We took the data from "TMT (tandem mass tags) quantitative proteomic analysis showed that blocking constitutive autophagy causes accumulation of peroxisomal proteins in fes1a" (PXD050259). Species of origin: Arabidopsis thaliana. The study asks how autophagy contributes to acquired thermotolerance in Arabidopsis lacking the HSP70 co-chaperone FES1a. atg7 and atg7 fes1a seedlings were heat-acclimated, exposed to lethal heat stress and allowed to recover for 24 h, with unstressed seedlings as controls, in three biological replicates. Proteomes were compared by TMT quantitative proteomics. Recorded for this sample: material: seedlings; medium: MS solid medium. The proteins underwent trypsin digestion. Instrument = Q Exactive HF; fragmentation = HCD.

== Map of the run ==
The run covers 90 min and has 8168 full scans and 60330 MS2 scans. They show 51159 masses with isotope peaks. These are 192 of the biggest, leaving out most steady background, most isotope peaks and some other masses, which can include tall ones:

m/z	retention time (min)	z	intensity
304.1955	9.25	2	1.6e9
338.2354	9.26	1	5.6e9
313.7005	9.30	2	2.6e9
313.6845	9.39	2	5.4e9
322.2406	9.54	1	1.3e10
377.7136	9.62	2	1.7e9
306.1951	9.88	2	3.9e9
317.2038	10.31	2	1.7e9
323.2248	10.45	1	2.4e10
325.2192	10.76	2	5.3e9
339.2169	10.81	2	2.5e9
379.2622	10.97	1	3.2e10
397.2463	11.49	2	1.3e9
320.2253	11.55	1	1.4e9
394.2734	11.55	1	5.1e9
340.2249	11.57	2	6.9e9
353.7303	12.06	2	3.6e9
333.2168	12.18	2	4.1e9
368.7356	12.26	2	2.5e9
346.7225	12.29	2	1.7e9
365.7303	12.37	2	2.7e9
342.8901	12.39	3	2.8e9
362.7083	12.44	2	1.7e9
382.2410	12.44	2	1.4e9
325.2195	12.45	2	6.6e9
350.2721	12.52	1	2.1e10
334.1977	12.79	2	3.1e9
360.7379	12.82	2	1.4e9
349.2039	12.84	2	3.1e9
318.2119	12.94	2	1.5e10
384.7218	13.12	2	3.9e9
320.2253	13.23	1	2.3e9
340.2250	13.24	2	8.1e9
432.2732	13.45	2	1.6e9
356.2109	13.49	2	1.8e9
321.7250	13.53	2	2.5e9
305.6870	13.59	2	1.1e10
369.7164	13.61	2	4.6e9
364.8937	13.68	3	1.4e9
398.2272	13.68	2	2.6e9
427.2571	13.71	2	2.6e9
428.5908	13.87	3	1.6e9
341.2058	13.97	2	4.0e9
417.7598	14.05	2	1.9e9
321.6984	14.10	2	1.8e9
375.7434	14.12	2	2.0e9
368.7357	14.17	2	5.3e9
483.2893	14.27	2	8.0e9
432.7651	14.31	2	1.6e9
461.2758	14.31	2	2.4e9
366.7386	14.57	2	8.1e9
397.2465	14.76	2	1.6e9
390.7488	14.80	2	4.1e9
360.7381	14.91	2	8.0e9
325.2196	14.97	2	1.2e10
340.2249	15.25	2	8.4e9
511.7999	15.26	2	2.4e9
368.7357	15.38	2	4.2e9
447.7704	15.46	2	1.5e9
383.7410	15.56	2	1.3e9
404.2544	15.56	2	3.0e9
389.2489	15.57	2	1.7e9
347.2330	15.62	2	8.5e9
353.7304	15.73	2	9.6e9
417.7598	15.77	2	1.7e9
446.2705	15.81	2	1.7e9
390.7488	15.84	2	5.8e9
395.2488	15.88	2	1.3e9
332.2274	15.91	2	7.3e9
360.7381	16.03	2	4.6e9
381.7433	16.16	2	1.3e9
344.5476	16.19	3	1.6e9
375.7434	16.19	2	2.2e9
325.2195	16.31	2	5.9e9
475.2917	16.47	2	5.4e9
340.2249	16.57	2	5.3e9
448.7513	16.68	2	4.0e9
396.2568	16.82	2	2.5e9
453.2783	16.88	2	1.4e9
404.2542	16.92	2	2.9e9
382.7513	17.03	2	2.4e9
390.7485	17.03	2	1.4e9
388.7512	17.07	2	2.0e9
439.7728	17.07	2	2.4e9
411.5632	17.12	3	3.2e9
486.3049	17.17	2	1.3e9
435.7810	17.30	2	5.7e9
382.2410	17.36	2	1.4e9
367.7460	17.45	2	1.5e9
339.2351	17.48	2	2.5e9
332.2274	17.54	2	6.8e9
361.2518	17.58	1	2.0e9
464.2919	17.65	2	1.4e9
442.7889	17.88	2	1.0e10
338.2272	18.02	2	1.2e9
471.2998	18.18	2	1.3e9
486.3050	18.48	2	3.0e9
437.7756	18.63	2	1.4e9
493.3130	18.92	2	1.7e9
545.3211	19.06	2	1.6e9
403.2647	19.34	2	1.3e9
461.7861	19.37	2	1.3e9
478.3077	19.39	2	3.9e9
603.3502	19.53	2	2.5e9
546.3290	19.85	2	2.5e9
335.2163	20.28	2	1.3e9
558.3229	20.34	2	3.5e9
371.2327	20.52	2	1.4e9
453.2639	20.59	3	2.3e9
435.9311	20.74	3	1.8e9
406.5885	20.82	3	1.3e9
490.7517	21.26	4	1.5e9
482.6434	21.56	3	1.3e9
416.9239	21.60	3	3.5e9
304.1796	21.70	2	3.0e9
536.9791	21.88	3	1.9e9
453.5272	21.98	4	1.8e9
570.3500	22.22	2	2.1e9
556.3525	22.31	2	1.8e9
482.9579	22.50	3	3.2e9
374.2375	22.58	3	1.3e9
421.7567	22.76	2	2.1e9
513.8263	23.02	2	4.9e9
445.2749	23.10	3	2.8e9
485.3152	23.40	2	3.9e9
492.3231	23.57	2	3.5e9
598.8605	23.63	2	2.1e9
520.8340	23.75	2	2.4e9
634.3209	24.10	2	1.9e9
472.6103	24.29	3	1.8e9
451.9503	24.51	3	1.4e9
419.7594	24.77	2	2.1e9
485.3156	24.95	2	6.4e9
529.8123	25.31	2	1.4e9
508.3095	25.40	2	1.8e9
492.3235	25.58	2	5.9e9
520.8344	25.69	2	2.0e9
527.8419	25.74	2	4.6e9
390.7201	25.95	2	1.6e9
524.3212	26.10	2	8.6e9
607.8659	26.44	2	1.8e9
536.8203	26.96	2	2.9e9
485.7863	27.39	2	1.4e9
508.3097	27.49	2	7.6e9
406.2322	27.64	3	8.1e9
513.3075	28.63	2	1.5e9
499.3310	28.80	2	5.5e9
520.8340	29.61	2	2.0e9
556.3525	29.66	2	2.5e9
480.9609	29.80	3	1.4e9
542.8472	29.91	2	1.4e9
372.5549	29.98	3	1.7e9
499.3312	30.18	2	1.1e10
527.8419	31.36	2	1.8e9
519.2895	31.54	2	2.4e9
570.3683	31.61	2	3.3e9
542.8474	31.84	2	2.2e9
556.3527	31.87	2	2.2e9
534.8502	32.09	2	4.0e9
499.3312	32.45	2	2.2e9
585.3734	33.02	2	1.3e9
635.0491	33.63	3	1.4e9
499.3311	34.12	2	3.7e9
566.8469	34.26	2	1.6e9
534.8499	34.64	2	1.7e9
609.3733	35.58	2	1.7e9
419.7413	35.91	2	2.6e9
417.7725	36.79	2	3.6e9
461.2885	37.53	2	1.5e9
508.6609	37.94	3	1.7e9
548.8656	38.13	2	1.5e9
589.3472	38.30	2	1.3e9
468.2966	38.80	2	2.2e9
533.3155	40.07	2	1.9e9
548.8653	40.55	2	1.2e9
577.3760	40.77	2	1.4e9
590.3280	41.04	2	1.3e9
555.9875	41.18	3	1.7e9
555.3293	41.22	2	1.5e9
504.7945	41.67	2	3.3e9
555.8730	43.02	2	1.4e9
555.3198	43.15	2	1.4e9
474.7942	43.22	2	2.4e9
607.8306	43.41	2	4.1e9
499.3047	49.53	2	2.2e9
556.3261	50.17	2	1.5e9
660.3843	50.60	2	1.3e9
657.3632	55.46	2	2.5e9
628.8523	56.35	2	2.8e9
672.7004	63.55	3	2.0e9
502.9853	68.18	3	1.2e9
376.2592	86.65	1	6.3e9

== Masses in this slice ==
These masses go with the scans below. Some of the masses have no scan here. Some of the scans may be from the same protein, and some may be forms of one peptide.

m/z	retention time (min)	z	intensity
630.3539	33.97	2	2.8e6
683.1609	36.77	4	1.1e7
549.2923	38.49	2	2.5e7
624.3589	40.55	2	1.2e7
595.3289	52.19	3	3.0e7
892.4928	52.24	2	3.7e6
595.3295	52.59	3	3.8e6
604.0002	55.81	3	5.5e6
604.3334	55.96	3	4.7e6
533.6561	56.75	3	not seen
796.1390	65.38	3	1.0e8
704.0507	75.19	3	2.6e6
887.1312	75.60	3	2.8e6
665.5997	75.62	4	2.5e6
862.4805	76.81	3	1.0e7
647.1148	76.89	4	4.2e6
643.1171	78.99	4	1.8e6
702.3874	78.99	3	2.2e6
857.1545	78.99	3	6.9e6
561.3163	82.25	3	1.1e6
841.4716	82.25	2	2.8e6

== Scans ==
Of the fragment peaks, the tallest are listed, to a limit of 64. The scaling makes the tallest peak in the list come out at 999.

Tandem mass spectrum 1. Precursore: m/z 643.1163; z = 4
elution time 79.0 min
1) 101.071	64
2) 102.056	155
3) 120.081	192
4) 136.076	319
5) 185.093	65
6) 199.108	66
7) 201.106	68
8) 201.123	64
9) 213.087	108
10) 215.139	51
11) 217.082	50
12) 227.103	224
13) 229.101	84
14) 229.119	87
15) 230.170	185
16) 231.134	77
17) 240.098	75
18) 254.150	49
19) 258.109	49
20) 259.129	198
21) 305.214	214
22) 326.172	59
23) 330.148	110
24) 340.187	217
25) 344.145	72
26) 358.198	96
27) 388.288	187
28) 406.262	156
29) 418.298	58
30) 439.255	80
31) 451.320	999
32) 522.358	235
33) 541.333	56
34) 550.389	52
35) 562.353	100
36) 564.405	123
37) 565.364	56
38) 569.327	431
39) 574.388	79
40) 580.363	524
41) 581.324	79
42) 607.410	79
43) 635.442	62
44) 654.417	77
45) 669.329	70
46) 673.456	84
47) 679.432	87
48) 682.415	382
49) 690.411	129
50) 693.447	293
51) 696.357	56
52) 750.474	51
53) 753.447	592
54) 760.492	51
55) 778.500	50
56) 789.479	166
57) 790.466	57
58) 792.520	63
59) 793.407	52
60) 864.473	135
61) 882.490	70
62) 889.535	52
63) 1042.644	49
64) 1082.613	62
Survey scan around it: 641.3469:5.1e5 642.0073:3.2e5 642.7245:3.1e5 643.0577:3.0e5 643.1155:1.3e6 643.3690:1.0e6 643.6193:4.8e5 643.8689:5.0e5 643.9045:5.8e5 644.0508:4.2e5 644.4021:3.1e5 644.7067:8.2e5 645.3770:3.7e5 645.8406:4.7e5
Peak assignments:
ion	m/z
y1	451.32
y2	580.36
y3	693.45
y4	792.52
b1	406.26
b2	569.33
b3	682.42
b4	753.45
y2-18	562.35
a2	541.33
a3	654.42
internal TP	199.11
internal PM-28	201.11
internal VE-28	201.12
internal PE	227.10
internal PM	229.10
internal VE	229.12
internal EQ-18	240.10
internal EQ	258.11
internal PMT	330.15
internal PEL	340.19
internal PELV	439.26
internal PMTPEL	669.33
internal PELVEQ	696.36
immonium Q	101.07
immonium E	102.06
immonium Y	136.08
tag ion	305.21
Sequences that fit:
- [TMTpro]-TYIAPMTPELVEQVIEK[TMTpro] (confident, 99%)
From: Carbamoyl phosphate synthase arginine-specific large chain, chloroplastic (CARB, Q42601)

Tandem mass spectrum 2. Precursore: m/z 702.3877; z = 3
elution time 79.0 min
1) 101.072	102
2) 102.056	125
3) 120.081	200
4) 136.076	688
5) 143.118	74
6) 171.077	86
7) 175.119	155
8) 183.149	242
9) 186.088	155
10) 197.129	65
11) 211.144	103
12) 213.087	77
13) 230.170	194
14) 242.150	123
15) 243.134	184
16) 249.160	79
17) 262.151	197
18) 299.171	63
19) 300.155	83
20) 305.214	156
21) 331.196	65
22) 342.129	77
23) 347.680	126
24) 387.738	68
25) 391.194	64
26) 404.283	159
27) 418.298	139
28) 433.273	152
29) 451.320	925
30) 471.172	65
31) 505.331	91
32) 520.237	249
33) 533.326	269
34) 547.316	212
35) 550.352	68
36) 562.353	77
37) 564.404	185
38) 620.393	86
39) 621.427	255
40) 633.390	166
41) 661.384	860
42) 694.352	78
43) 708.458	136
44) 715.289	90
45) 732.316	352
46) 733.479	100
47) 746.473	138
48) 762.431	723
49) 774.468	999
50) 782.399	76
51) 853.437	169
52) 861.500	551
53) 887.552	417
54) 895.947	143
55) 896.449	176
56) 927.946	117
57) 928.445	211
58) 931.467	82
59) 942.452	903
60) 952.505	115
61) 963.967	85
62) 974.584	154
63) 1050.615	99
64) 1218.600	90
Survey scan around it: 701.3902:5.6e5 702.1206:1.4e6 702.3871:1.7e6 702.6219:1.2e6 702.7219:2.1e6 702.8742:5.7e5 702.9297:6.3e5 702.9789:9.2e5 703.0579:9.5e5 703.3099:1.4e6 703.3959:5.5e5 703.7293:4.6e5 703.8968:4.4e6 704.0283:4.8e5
Peak assignments:
ion	m/z
y1	175.12
y2	262.15
y3	391.19
y4	520.24
y6	732.32
y8	942.45
y10	1218.60
b1	418.30
b2	533.33
b3	661.38
b4	774.47
b5	887.55
b6	1050.62
y6-17	715.29
a2	505.33
a3	633.39
a4	746.47
internal IP-28	183.15
internal IP	211.14
internal PD	213.09
internal QL	242.15
internal PDE	342.13
internal PDEE	471.17
immonium Q	101.07
immonium E	102.06
immonium Y	136.08
tag ion	305.21
Sequences that fit:
- [TMTpro]-LDQLIYIPLPDEESR (confident, 99%)
From: Cell division control protein 48 homolog D (CDC48D, Q9SCN8)

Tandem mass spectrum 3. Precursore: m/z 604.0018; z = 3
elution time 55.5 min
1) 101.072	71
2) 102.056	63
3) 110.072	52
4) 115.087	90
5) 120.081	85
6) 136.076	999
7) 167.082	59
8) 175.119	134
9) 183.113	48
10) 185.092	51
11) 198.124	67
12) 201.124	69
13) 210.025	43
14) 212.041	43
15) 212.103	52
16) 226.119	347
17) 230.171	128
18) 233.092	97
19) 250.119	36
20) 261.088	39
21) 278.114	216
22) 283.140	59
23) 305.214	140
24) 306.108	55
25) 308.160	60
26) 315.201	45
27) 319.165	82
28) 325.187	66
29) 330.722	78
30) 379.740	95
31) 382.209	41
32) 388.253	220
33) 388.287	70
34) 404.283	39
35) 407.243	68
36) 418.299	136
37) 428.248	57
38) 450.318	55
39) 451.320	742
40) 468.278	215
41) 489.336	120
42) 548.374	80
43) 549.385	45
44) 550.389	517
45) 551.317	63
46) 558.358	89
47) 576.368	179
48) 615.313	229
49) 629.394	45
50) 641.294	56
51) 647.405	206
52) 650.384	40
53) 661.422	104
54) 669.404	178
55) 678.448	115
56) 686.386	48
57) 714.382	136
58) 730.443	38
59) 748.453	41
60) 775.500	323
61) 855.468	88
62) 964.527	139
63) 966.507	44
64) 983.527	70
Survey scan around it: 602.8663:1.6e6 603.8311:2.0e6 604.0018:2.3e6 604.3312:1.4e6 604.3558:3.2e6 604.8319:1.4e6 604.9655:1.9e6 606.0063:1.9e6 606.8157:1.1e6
Peak assignments:
ion	m/z
y1	175.12
y6	669.40
y8	855.47
y9	983.53
b1	468.28
b2	615.31
b3	714.38
y9-17	966.51
b2-64	551.32
b3-64	650.38
a3	686.39
internal PNA	283.14
internal PNAV	382.21
immonium Q	101.07
immonium E	102.06
immonium Y	136.08
tag ion	305.21
Sequences that fit:
- [TMTpro]-YM[Oxidation]VIQGEPNAVIR (confident, 99%)
From: Profilin (AT9943_LOCUS7159, A0A7G2EDD5) (or a close relative)

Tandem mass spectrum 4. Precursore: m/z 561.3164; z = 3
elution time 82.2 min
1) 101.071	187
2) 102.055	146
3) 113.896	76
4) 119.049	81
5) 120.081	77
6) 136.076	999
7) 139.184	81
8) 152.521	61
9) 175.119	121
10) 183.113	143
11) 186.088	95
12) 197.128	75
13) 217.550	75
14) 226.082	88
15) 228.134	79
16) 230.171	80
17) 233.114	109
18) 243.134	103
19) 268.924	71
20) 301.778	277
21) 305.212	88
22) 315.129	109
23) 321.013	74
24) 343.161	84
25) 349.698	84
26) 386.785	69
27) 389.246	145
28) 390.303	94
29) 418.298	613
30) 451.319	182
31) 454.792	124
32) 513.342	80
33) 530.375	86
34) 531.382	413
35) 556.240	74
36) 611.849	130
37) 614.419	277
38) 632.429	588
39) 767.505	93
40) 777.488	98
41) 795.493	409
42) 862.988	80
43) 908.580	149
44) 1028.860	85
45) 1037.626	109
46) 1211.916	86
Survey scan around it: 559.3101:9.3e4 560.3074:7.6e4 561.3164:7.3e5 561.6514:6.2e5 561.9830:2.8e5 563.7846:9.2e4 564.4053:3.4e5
Peak assignments:
ion	m/z
y2	233.11
b1	418.30
b2	531.38
b3	632.43
b4	795.49
b5	908.58
b6	1037.63
y3-18	343.16
b3-18	614.42
b4-18	777.49
a1	390.30
internal NA	186.09
internal VQ	228.13
internal LE	243.13
internal ENA	315.13
immonium Q	101.07
immonium E	102.06
immonium Y	136.08
tag ion	305.21
Sequences that fit:
- [TMTpro]-LITYLENAVQVD (confident, 99%)
From: Carbamoyl phosphate synthase arginine-specific large chain, chloroplastic (CARB, Q42601)

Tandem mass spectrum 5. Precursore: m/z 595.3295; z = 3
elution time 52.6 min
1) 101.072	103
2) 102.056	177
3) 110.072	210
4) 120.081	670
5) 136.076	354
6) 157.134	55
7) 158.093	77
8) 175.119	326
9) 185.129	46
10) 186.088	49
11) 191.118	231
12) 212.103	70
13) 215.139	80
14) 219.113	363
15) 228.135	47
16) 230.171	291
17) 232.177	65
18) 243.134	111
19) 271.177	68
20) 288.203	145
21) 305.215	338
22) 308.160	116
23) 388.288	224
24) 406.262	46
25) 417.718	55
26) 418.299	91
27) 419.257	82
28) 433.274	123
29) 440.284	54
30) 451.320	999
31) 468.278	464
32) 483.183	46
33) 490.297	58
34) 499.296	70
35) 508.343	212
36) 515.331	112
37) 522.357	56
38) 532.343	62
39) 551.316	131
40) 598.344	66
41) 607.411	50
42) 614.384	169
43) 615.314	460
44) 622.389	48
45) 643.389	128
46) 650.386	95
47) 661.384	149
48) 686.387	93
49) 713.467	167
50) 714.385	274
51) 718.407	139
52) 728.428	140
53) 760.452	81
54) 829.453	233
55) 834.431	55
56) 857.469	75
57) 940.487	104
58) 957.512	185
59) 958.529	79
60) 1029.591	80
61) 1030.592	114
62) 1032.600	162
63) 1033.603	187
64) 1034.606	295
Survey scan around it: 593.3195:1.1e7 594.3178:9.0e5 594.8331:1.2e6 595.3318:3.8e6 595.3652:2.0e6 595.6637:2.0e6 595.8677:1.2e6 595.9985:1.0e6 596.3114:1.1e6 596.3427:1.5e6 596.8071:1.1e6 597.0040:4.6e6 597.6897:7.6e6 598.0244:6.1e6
Peak assignments:
ion	m/z
y1	175.12
y2	288.20
y5	515.33
y6	643.39
y8	829.45
y9	957.51
b1	468.28
b2	615.31
b3	714.39
y1-17	158.09
y2-17	271.18
y9-17	940.49
b2-64	551.32
b3-64	650.39
a1	440.28
a3	686.39
internal GAV	228.14
immonium Q	101.07
immonium E	102.06
immonium Y	136.08
tag ion	305.22
Sequences that fit:
- [TMTpro]-YM[Oxidation]VIQGEQGAVIR (confident, 99%)
From: Profilin (AT9943_LOCUS7159, A0A7G2EDD5)

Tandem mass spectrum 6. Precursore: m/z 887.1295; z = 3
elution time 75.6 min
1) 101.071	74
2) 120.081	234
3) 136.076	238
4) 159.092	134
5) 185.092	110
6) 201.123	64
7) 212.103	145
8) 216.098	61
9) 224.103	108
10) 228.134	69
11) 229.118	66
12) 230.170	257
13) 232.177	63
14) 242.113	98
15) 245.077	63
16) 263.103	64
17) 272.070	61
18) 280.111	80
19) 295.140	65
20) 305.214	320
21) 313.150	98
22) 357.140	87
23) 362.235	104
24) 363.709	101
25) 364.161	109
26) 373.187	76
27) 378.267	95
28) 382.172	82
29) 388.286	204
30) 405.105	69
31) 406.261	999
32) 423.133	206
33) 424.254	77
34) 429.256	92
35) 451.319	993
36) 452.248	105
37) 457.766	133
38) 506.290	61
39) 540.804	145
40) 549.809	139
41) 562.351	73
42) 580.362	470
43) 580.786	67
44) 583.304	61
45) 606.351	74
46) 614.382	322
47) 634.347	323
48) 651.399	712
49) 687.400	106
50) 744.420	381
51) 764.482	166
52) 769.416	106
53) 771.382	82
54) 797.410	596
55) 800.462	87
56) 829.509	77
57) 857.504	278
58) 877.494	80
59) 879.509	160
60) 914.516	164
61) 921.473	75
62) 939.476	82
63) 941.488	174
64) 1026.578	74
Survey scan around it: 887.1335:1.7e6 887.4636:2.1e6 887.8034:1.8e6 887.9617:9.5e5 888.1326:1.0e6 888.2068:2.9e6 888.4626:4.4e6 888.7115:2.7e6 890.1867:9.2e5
Peak assignments:
ion	m/z
y1	451.32
y2	580.36
y3	651.40
y4	764.48
y5	879.51
y6	1026.58
b1	406.26
b4	687.40
b5	744.42
b6	857.50
y2-18	562.35
a1	378.27
a6	829.51
internal PS	185.09
internal LD-28	201.12
internal PSG-18	224.10
internal GIG	228.13
internal LD	229.12
internal PSG	242.11
internal DE	245.08
internal FD	263.10
internal DEC[Carbamidomethyl]	405.11
internal C[Carbamidomethyl]FD	423.13
internal PPSGI	452.25
immonium F	120.08
tag ion	305.21
Sequences that fit:
- [TMTpro]-TPPSGIGTTLDEC[Carbamidomethyl]FDIAEK[TMTpro] (confident, 99%)
From: Carbamoyl phosphate synthase arginine-specific large chain, chloroplastic (CARB, Q42601)

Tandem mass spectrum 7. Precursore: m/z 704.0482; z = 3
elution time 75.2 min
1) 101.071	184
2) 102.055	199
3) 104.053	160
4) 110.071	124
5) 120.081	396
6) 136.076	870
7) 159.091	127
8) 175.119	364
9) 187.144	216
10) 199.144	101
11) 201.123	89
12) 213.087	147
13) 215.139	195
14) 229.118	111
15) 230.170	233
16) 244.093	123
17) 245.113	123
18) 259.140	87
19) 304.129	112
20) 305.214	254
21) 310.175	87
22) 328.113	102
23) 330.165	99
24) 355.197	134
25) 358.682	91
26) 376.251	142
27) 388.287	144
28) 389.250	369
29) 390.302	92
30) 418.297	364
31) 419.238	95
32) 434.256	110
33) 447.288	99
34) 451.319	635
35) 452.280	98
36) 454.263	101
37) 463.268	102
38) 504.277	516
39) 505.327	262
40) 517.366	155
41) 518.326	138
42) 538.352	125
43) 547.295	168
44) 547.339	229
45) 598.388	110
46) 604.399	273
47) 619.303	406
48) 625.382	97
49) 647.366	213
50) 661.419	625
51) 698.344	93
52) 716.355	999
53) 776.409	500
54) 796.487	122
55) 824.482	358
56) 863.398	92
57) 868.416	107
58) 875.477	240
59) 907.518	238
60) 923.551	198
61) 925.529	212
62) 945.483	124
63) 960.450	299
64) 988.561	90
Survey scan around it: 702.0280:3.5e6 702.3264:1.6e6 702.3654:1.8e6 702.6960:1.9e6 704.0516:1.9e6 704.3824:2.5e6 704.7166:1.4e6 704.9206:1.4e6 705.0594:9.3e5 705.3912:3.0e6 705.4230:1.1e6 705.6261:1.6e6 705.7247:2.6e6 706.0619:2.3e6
Peak assignments:
ion	m/z
y1	175.12
y3	389.25
y4	504.28
y5	619.30
y6	716.36
y6^2+	358.68
b1	418.30
b2	505.33
b3	604.40
b4	661.42
b5	824.48
b6	925.53
y2-17	259.14
y6-18	698.34
b6-18	907.52
a1	390.30
a5	796.49
internal TL-28	187.14
internal LD-28	201.12
internal PN[Deamidated]	213.09
internal TL	215.14
internal LD	229.12
internal DQ	244.09
internal PN[Deamidated]D	328.11
internal TLD	330.17
immonium Q	101.07
immonium Y	136.08
tag ion	305.21
Sequences that fit:
- [TMTpro]-LSVGYTLDQIPN[Deamidated]DITR (confident, 99%)
From: Carbamoyl phosphate synthase arginine-specific large chain, chloroplastic (CARB, Q42601)

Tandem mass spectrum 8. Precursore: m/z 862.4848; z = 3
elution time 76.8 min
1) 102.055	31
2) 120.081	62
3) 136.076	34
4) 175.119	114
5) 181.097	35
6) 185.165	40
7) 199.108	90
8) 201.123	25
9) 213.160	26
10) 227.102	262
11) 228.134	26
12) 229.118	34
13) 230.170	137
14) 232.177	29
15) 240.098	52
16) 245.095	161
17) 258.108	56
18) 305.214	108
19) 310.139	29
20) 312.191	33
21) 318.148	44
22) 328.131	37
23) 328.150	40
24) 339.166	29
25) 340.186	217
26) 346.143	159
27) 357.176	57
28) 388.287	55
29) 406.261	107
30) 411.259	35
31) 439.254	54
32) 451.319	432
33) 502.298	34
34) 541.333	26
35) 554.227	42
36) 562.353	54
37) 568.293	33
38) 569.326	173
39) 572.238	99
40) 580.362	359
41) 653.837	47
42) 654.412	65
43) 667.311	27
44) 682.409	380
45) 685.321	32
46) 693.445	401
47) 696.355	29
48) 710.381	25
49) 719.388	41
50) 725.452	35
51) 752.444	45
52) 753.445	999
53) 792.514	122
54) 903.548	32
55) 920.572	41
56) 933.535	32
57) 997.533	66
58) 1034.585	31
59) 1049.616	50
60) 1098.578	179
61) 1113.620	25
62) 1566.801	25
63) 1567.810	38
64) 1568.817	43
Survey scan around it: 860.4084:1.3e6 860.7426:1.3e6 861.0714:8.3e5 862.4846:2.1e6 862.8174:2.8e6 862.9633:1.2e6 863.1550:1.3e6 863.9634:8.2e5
Compared with scan 1, the neutral mass is about 16.00 Da heavier. Recurring here: scan 1's b1, b2, b3, b4, y1, y2, y3 and y4.
Peak assignments:
ion	m/z
y1	451.32
y2	580.36
y3	693.45
y4	792.51
y5	920.57
y6	1049.62
b1	406.26
b2	569.33
b3	682.41
b4	753.45
b6	997.53
b7	1098.58
y2-18	562.35
y5-17	903.55
b6-64	933.54
b7-64	1034.59
a2	541.33
a3	654.41
a4	725.45
internal TP-18	181.10
internal LV-28	185.17
internal TP	199.11
internal VE-28	201.12
internal LV	213.16
internal PE	227.10
internal QV	228.13
internal VE	229.12
internal EQ-18	240.10
internal PM[Oxidation]	245.10
internal EQ	258.11
internal TPE-18	310.14
internal PM[Oxidation]T-18	328.13
internal TPE	328.15
internal VEQ-18	339.17
internal PEL	340.19
internal PM[Oxidation]T	346.14
internal VEQ	357.18
internal PELV	439.25
internal PELVE	568.29
internal PM[Oxidation]TPE	572.24
internal PM[Oxidation]TPEL	685.32
internal PELVEQ	696.36
immonium E	102.06
immonium Y	136.08
tag ion	305.21
Sequences that fit:
- [TMTpro]-TYIAPM[Oxidation]TPELVEQVIEK[TMTpro] (confident, 99%)
From: Carbamoyl phosphate synthase arginine-specific large chain, chloroplastic (CARB, Q42601)

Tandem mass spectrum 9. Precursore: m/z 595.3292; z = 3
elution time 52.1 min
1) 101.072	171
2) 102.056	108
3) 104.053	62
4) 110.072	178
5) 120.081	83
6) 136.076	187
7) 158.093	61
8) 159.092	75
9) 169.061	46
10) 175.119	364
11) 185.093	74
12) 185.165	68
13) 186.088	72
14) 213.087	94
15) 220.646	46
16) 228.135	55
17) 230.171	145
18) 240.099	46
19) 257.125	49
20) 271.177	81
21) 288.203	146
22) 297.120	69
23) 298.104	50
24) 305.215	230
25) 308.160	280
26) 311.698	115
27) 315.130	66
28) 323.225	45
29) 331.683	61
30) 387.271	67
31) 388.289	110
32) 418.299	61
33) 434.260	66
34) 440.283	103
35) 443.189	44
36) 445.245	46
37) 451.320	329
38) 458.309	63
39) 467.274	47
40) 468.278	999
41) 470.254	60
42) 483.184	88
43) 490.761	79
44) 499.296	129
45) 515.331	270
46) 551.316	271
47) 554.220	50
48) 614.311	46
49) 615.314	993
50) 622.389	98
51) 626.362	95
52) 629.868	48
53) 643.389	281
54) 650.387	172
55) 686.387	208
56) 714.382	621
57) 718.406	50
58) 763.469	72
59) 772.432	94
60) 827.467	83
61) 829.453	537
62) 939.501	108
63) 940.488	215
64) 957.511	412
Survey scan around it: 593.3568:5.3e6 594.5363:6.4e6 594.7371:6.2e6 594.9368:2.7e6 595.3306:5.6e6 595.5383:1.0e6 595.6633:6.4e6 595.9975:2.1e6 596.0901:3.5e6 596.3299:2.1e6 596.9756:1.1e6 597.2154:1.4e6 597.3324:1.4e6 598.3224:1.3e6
Same precursor as scan 5. The peaks in common include scan 5's b2, b3, y1, y2, y5, y6, y8 and y9.
Peak assignments:
ion	m/z
y1	175.12
y2	288.20
y3	387.27
y4	458.31
y5	515.33
y6	643.39
y7	772.43
y8	829.45
y9	957.51
b1	468.28
b2	615.31
b3	714.38
b4	827.47
y1-17	158.09
y2-17	271.18
y6-17	626.36
y9-18	939.50
y9-17	940.49
y9-18^2+	470.25
b2-64	551.32
b3-64	650.39
b4-64	763.47
a1	440.28
a3	686.39
internal QG	186.09
internal GAV	228.14
internal QGA	257.13
internal QGE-18	297.12
internal QGE	315.13
internal QGEQ	443.19
immonium Q	101.07
immonium E	102.06
immonium M	104.05
immonium Y	136.08
tag ion	305.22
Sequences that fit:
- [TMTpro]-YM[Oxidation]VIQGEQGAVIR (confident, 99%)
From: Profilin (AT9943_LOCUS7159, A0A7G2EDD5)

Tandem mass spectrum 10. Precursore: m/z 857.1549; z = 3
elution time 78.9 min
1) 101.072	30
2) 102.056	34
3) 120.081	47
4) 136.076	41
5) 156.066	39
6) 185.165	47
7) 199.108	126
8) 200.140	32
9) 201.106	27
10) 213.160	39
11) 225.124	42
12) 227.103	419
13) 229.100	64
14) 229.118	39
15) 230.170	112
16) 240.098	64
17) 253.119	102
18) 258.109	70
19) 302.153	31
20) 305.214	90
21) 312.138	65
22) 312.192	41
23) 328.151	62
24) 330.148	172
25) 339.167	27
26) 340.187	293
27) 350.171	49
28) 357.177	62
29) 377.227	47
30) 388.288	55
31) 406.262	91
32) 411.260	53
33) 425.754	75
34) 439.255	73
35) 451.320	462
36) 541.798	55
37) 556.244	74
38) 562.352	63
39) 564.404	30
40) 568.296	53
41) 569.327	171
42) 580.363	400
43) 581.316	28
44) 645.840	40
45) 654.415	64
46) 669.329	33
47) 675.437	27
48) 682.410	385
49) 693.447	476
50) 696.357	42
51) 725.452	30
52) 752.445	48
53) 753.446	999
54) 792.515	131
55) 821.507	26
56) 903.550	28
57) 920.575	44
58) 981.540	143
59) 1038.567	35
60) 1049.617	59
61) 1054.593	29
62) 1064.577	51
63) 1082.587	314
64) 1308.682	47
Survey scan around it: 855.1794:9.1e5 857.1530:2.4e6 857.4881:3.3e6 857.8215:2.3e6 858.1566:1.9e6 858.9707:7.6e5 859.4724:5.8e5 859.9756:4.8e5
The same neutral mass as scan 1, at another charge and at about the same time. Shared peaks include scan 1's b1, b2, b3, b4, y1, y2, y3 and y4.
Peak assignments:
ion	m/z
y1	451.32
y2	580.36
y3	693.45
y4	792.52
y5	920.58
y6	1049.62
b1	406.26
b2	569.33
b3	682.41
b4	753.45
b6	981.54
b7	1082.59
b9	1308.68
y2-18	562.35
y3-18	675.44
y5-17	903.55
b7-18	1064.58
a3	654.42
a4	725.45
a7	1054.59
internal LV-28	185.17
internal TP	199.11
internal PM-28	201.11
internal LV	213.16
internal PE	227.10
internal PM	229.10
internal VE	229.12
internal EQ-18	240.10
internal EQ	258.11
internal PMT-18	312.14
internal TPE	328.15
internal PMT	330.15
internal VEQ-18	339.17
internal PEL	340.19
internal VEQ	357.18
internal PELV	439.26
internal PMTPE	556.24
internal PELVE	568.30
internal PMTPEL	669.33
internal PELVEQ	696.36
immonium Q	101.07
immonium E	102.06
immonium Y	136.08
tag ion	305.21
Sequences that fit:
- [TMTpro]-TYIAPMTPELVEQVIEK[TMTpro] (confident, 99%)
From: Carbamoyl phosphate synthase arginine-specific large chain, chloroplastic (CARB, Q42601)

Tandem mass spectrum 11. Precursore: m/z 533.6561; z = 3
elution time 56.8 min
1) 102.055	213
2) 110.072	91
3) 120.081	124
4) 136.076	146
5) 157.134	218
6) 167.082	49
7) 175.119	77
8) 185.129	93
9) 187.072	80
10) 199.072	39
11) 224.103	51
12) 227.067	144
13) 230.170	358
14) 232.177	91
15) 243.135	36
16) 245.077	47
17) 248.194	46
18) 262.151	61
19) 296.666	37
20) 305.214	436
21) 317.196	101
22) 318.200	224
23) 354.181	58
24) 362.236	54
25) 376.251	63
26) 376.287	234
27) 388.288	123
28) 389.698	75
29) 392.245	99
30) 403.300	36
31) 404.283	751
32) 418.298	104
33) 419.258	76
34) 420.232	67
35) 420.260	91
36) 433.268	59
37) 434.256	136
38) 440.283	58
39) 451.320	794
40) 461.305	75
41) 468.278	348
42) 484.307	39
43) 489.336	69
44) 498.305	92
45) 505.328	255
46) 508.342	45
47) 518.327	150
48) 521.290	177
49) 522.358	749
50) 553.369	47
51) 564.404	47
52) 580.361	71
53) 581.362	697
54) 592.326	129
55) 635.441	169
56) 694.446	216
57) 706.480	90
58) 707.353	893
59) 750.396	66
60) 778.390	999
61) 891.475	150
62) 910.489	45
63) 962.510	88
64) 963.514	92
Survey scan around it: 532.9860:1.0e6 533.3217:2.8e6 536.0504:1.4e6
Peak assignments:
ion	m/z
y1	451.32
y2	522.36
y3	635.44
y4	706.48
b1	392.25
b2	521.29
b3	592.33
b4	707.35
b5	778.39
b6	891.48
b7	962.51
y2-17	505.33
a5	750.40
internal AL-28	157.13
internal AL	185.13
internal AD	187.07
immonium E	102.06
tag ion	305.21
b7 iso1	963.51
Sequences that fit:
- [TMTpro]-SEADALAIAK[TMTpro] at M+2 (confident, 99%)
From: Carbamoyl phosphate synthase arginine-specific large chain, chloroplastic (CARB, Q42601)

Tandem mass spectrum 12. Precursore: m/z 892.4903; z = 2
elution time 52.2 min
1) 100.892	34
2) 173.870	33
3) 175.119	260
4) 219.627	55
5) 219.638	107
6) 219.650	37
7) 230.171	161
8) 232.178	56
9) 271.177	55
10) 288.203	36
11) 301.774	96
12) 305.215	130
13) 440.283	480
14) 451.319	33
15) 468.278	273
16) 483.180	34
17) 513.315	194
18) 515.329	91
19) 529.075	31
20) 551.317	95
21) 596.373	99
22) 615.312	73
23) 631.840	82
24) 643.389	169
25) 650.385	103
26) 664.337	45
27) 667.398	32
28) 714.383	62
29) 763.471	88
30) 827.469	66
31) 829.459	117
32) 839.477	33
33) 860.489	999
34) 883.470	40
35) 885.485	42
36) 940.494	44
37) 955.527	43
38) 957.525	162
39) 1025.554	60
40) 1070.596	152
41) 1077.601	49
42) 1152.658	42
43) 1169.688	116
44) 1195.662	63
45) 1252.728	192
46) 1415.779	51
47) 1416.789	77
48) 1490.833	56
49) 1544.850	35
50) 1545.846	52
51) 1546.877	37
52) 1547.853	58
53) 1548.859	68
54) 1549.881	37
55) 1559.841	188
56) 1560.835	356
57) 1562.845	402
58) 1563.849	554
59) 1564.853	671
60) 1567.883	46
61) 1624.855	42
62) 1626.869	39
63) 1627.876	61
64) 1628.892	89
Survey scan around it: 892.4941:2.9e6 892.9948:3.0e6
Same neutral mass as scan 9, at another charge and at about the same time. Shared peaks include scan 9's b2, b3, b4, y1, y2, y5, y6 and y8.
Peak assignments:
ion	m/z
y1	175.12
y2	288.20
y5	515.33
y6	643.39
y8	829.46
y10	1070.60
b1	468.28
b2	615.31
b3	714.38
b4	827.47
b5	955.53
y2-17	271.18
y9-17	940.49
b2-64	551.32
b3-64	650.39
b4-64	763.47
a1	440.28
p-64^2+	860.49
tag ion	305.22
Sequences that fit:
- [TMTpro]-YM[Oxidation]VIQGEQGAVIR (confident, 99%)
From: Profilin (AT9943_LOCUS7159, A0A7G2EDD5)

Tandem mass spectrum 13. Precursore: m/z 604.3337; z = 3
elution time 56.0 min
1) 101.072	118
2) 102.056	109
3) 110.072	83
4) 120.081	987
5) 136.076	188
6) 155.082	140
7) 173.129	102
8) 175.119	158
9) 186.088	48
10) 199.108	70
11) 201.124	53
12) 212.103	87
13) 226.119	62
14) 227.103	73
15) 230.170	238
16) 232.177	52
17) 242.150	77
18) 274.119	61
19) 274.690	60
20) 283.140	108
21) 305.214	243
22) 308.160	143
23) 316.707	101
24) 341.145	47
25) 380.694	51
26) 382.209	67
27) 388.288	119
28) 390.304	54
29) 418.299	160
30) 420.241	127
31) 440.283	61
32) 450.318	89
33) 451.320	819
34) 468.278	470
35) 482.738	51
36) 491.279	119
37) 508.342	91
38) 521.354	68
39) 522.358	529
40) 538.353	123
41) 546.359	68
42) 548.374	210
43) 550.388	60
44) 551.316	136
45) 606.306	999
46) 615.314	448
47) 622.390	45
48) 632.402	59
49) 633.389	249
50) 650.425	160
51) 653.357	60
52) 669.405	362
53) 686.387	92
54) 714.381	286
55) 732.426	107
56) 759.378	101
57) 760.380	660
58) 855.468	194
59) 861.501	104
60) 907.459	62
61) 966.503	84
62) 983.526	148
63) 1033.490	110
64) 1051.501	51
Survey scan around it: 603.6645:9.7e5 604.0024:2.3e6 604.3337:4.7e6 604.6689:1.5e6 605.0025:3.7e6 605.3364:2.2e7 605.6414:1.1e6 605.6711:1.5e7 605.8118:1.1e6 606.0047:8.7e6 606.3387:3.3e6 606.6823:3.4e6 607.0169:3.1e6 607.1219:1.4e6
Peak assignments:
ion	m/z
y1	175.12
y6	669.41
y8	855.47
y9	983.53
b1	468.28
b2	615.31
b3	714.38
y9-17	966.50
b2-64	551.32
a1	440.28
a3	686.39
internal PNA	283.14
internal EPN	341.15
internal PNAV	382.21
immonium Q	101.07
immonium E	102.06
immonium Y	136.08
tag ion	305.21
Sequences that fit:
- [TMTpro]-YM[Oxidation]VIQGEPNAVIR at M+1 (confident, 99%)
From: Profilin (AT9943_LOCUS7159, A0A7G2EDD5) (or a close relative)

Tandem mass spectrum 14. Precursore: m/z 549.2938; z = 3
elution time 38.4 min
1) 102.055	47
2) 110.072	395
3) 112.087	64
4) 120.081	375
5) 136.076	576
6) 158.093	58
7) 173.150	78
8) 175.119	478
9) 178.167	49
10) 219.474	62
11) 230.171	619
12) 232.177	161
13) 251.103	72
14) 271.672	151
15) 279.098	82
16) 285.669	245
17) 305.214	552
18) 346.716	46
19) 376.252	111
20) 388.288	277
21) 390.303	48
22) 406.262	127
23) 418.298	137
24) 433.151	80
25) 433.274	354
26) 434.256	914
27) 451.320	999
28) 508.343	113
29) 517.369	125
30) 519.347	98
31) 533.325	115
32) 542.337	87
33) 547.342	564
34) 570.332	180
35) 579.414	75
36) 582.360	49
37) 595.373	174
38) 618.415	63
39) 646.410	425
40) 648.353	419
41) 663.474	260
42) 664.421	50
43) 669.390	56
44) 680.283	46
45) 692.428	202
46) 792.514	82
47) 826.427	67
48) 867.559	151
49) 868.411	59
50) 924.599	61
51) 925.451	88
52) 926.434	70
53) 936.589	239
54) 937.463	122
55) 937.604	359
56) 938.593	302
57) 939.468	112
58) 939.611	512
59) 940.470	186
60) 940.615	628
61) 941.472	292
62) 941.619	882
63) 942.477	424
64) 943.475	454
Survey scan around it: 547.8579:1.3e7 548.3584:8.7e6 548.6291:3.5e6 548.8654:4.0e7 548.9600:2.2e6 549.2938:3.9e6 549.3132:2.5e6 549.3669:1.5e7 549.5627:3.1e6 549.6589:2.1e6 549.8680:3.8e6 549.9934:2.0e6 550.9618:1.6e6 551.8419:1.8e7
Peak assignments:
ion	m/z
y1	451.32
y2	582.36
y3	669.39
b1	376.25
b2	433.27
b3	570.33
b3^2+	285.67
a3	542.34
immonium E	102.06
immonium H	110.07
immonium F	120.08
tag ion	305.21
Sequences that fit:
- [TMTpro]-AGHFEESMK[TMTpro] at M+2 (confident, 98%)
From: Cell division control protein 48 homolog D (CDC48D, Q9SCN8)

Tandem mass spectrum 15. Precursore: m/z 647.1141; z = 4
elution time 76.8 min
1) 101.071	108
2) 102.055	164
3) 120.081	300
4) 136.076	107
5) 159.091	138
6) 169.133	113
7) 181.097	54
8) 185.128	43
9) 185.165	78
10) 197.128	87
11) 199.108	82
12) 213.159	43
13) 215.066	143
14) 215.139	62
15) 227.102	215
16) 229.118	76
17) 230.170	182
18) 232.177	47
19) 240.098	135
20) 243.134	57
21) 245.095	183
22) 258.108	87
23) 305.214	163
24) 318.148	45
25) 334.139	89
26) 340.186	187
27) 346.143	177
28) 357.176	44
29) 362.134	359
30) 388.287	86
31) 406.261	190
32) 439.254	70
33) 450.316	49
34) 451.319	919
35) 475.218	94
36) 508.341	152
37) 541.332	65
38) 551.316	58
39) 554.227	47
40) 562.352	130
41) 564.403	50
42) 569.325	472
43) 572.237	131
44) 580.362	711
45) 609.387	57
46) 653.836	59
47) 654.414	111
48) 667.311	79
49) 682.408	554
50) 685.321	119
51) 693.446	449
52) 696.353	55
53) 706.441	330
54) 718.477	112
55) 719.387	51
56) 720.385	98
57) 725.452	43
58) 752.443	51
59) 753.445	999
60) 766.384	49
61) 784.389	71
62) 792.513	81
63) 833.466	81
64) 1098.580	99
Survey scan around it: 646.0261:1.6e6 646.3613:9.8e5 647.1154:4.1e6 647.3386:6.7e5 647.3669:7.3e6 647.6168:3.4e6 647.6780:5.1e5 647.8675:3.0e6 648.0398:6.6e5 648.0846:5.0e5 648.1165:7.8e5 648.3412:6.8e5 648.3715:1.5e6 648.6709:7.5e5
Same neutral mass as scan 8, in a different charge state and at about the same time. Recurring here: scan 8's b2, b3, b4, b7, y1, y2, y3 and y4.
Peak assignments:
ion	m/z
y1	451.32
y2	580.36
y3	693.45
y4	792.51
b1	406.26
b2	569.33
b3	682.41
b4	753.45
b7	1098.58
y2-18	562.35
b2-18	551.32
a2	541.33
a3	654.41
a4	725.45
internal TP-18	181.10
internal IA	185.13
internal LV-28	185.17
internal TP	199.11
internal LV	213.16
internal EL-28	215.14
internal PE	227.10
internal VE	229.12
internal EQ-18	240.10
internal EL	243.13
internal PM[Oxidation]	245.10
internal EQ	258.11
internal PEL	340.19
internal PM[Oxidation]T	346.14
internal VEQ	357.18
internal PELV	439.25
internal PM[Oxidation]TPE	572.24
internal PM[Oxidation]TPEL	685.32
internal PELVEQ	696.35
immonium Q	101.07
immonium E	102.06
immonium Y	136.08
tag ion	305.21
Sequences that fit:
- [TMTpro]-TYIAPM[Oxidation]TPELVEQVIEK[TMTpro] (confident, 99%)
From: Carbamoyl phosphate synthase arginine-specific large chain, chloroplastic (CARB, Q42601)

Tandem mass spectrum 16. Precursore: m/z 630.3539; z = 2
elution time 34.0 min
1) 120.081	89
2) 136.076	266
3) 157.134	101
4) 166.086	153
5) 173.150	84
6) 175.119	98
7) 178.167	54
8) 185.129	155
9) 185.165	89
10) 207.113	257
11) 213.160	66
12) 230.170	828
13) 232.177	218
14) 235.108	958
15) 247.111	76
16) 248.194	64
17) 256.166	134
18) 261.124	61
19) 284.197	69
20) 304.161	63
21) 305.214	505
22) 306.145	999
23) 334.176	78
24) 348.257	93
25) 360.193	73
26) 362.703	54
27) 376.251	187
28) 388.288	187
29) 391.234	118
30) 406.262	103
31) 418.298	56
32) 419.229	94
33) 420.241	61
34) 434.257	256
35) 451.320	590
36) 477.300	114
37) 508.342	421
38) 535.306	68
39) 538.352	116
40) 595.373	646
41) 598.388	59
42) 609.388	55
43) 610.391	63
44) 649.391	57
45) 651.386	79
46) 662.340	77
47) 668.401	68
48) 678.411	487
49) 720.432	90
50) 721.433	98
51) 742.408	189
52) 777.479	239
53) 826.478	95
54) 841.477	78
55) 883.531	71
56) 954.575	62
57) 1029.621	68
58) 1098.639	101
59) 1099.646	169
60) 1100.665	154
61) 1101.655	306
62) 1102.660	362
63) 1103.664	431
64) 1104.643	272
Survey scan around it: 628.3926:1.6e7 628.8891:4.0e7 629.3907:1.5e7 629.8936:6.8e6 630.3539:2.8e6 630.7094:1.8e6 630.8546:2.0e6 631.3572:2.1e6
Peak assignments:
ion	m/z
y1	451.32
y2	508.34
y3	595.37
y4	742.41
y5	841.48
b2	235.11
b3	306.15
b4	419.23
y4-64	678.41
y4-18^2+	362.70
y5-64	777.48
a2	207.11
a4	391.23
internal AAL	256.17
internal ALV	284.20
internal LVM[Oxidation]	360.19
immonium Y	136.08
tag ion	305.21
Sequences that fit:
- YAALVM[Oxidation]SGK[TMTpro] (confident, 99%)
From: Carbamoyl phosphate synthase arginine-specific large chain, chloroplastic (CARB, Q42601)

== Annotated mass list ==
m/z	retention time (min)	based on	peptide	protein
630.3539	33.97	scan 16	YAALVM[Oxidation]SGK[TMTpro]	CARB
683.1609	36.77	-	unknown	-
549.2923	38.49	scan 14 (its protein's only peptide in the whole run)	[TMTpro]-AGHFEESMK[TMTpro] at M+2	CDC48D (rests on one peptide)
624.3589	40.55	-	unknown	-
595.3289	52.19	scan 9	[TMTpro]-YM[Oxidation]VIQGEQGAVIR	Profilin (A0A7G2EDD5)
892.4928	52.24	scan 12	[TMTpro]-YM[Oxidation]VIQGEQGAVIR	Profilin (A0A7G2EDD5)
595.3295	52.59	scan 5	[TMTpro]-YM[Oxidation]VIQGEQGAVIR	Profilin (A0A7G2EDD5)
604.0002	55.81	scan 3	[TMTpro]-YM[Oxidation]VIQGEPNAVIR	Profilin (A0A7G2EDD5) (or a close relative)
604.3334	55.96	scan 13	[TMTpro]-YM[Oxidation]VIQGEPNAVIR at M+1	Profilin (A0A7G2EDD5) (or a close relative)
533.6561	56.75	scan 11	[TMTpro]-SEADALAIAK[TMTpro] at M+2	CARB
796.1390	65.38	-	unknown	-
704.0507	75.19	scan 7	[TMTpro]-LSVGYTLDQIPN[Deamidated]DITR	CARB
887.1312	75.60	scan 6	[TMTpro]-TPPSGIGTTLDEC[Carbamidomethyl]FDIAEK[TMTpro]	CARB
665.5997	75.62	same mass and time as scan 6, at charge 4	[TMTpro]-TPPSGIGTTLDEC[Carbamidomethyl]FDIAEK[TMTpro]	CARB
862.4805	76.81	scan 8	[TMTpro]-TYIAPM[Oxidation]TPELVEQVIEK[TMTpro]	CARB
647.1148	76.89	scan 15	[TMTpro]-TYIAPM[Oxidation]TPELVEQVIEK[TMTpro]	CARB
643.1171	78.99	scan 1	[TMTpro]-TYIAPMTPELVEQVIEK[TMTpro]	CARB
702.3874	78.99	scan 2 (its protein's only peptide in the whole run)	[TMTpro]-LDQLIYIPLPDEESR	CDC48D (rests on one peptide)
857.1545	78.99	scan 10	[TMTpro]-TYIAPMTPELVEQVIEK[TMTpro]	CARB
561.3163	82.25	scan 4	[TMTpro]-LITYLENAVQVD	CARB
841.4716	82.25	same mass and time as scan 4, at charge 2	[TMTpro]-LITYLENAVQVD	CARB

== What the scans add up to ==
- Scans 1, 4, 6, 7, 8, 10, 11, 15 and 16: 6 peptides of Carbamoyl phosphate synthase arginine-specific large chain, chloroplastic (CARB, Q42601). These scans cover residues 155-171, 234-252, 418-433, 800-809, 837-848 and 969-977 of its 1187 residues.
- Scans 2 and 14: 2 peptides of Cell division control protein 48 homolog D (CDC48D, Q9SCN8). These scans cover residues 643-657 and 736-744 of its 815 residues.
- Scans 3, 5, 9, 12 and 13: 2 peptides of Profilin (AT9943_LOCUS7159, A0A7G2EDD5). These scans cover residues 75-87 and 188-200 of its 247 residues. 1 of the peptides could also come from a close relative.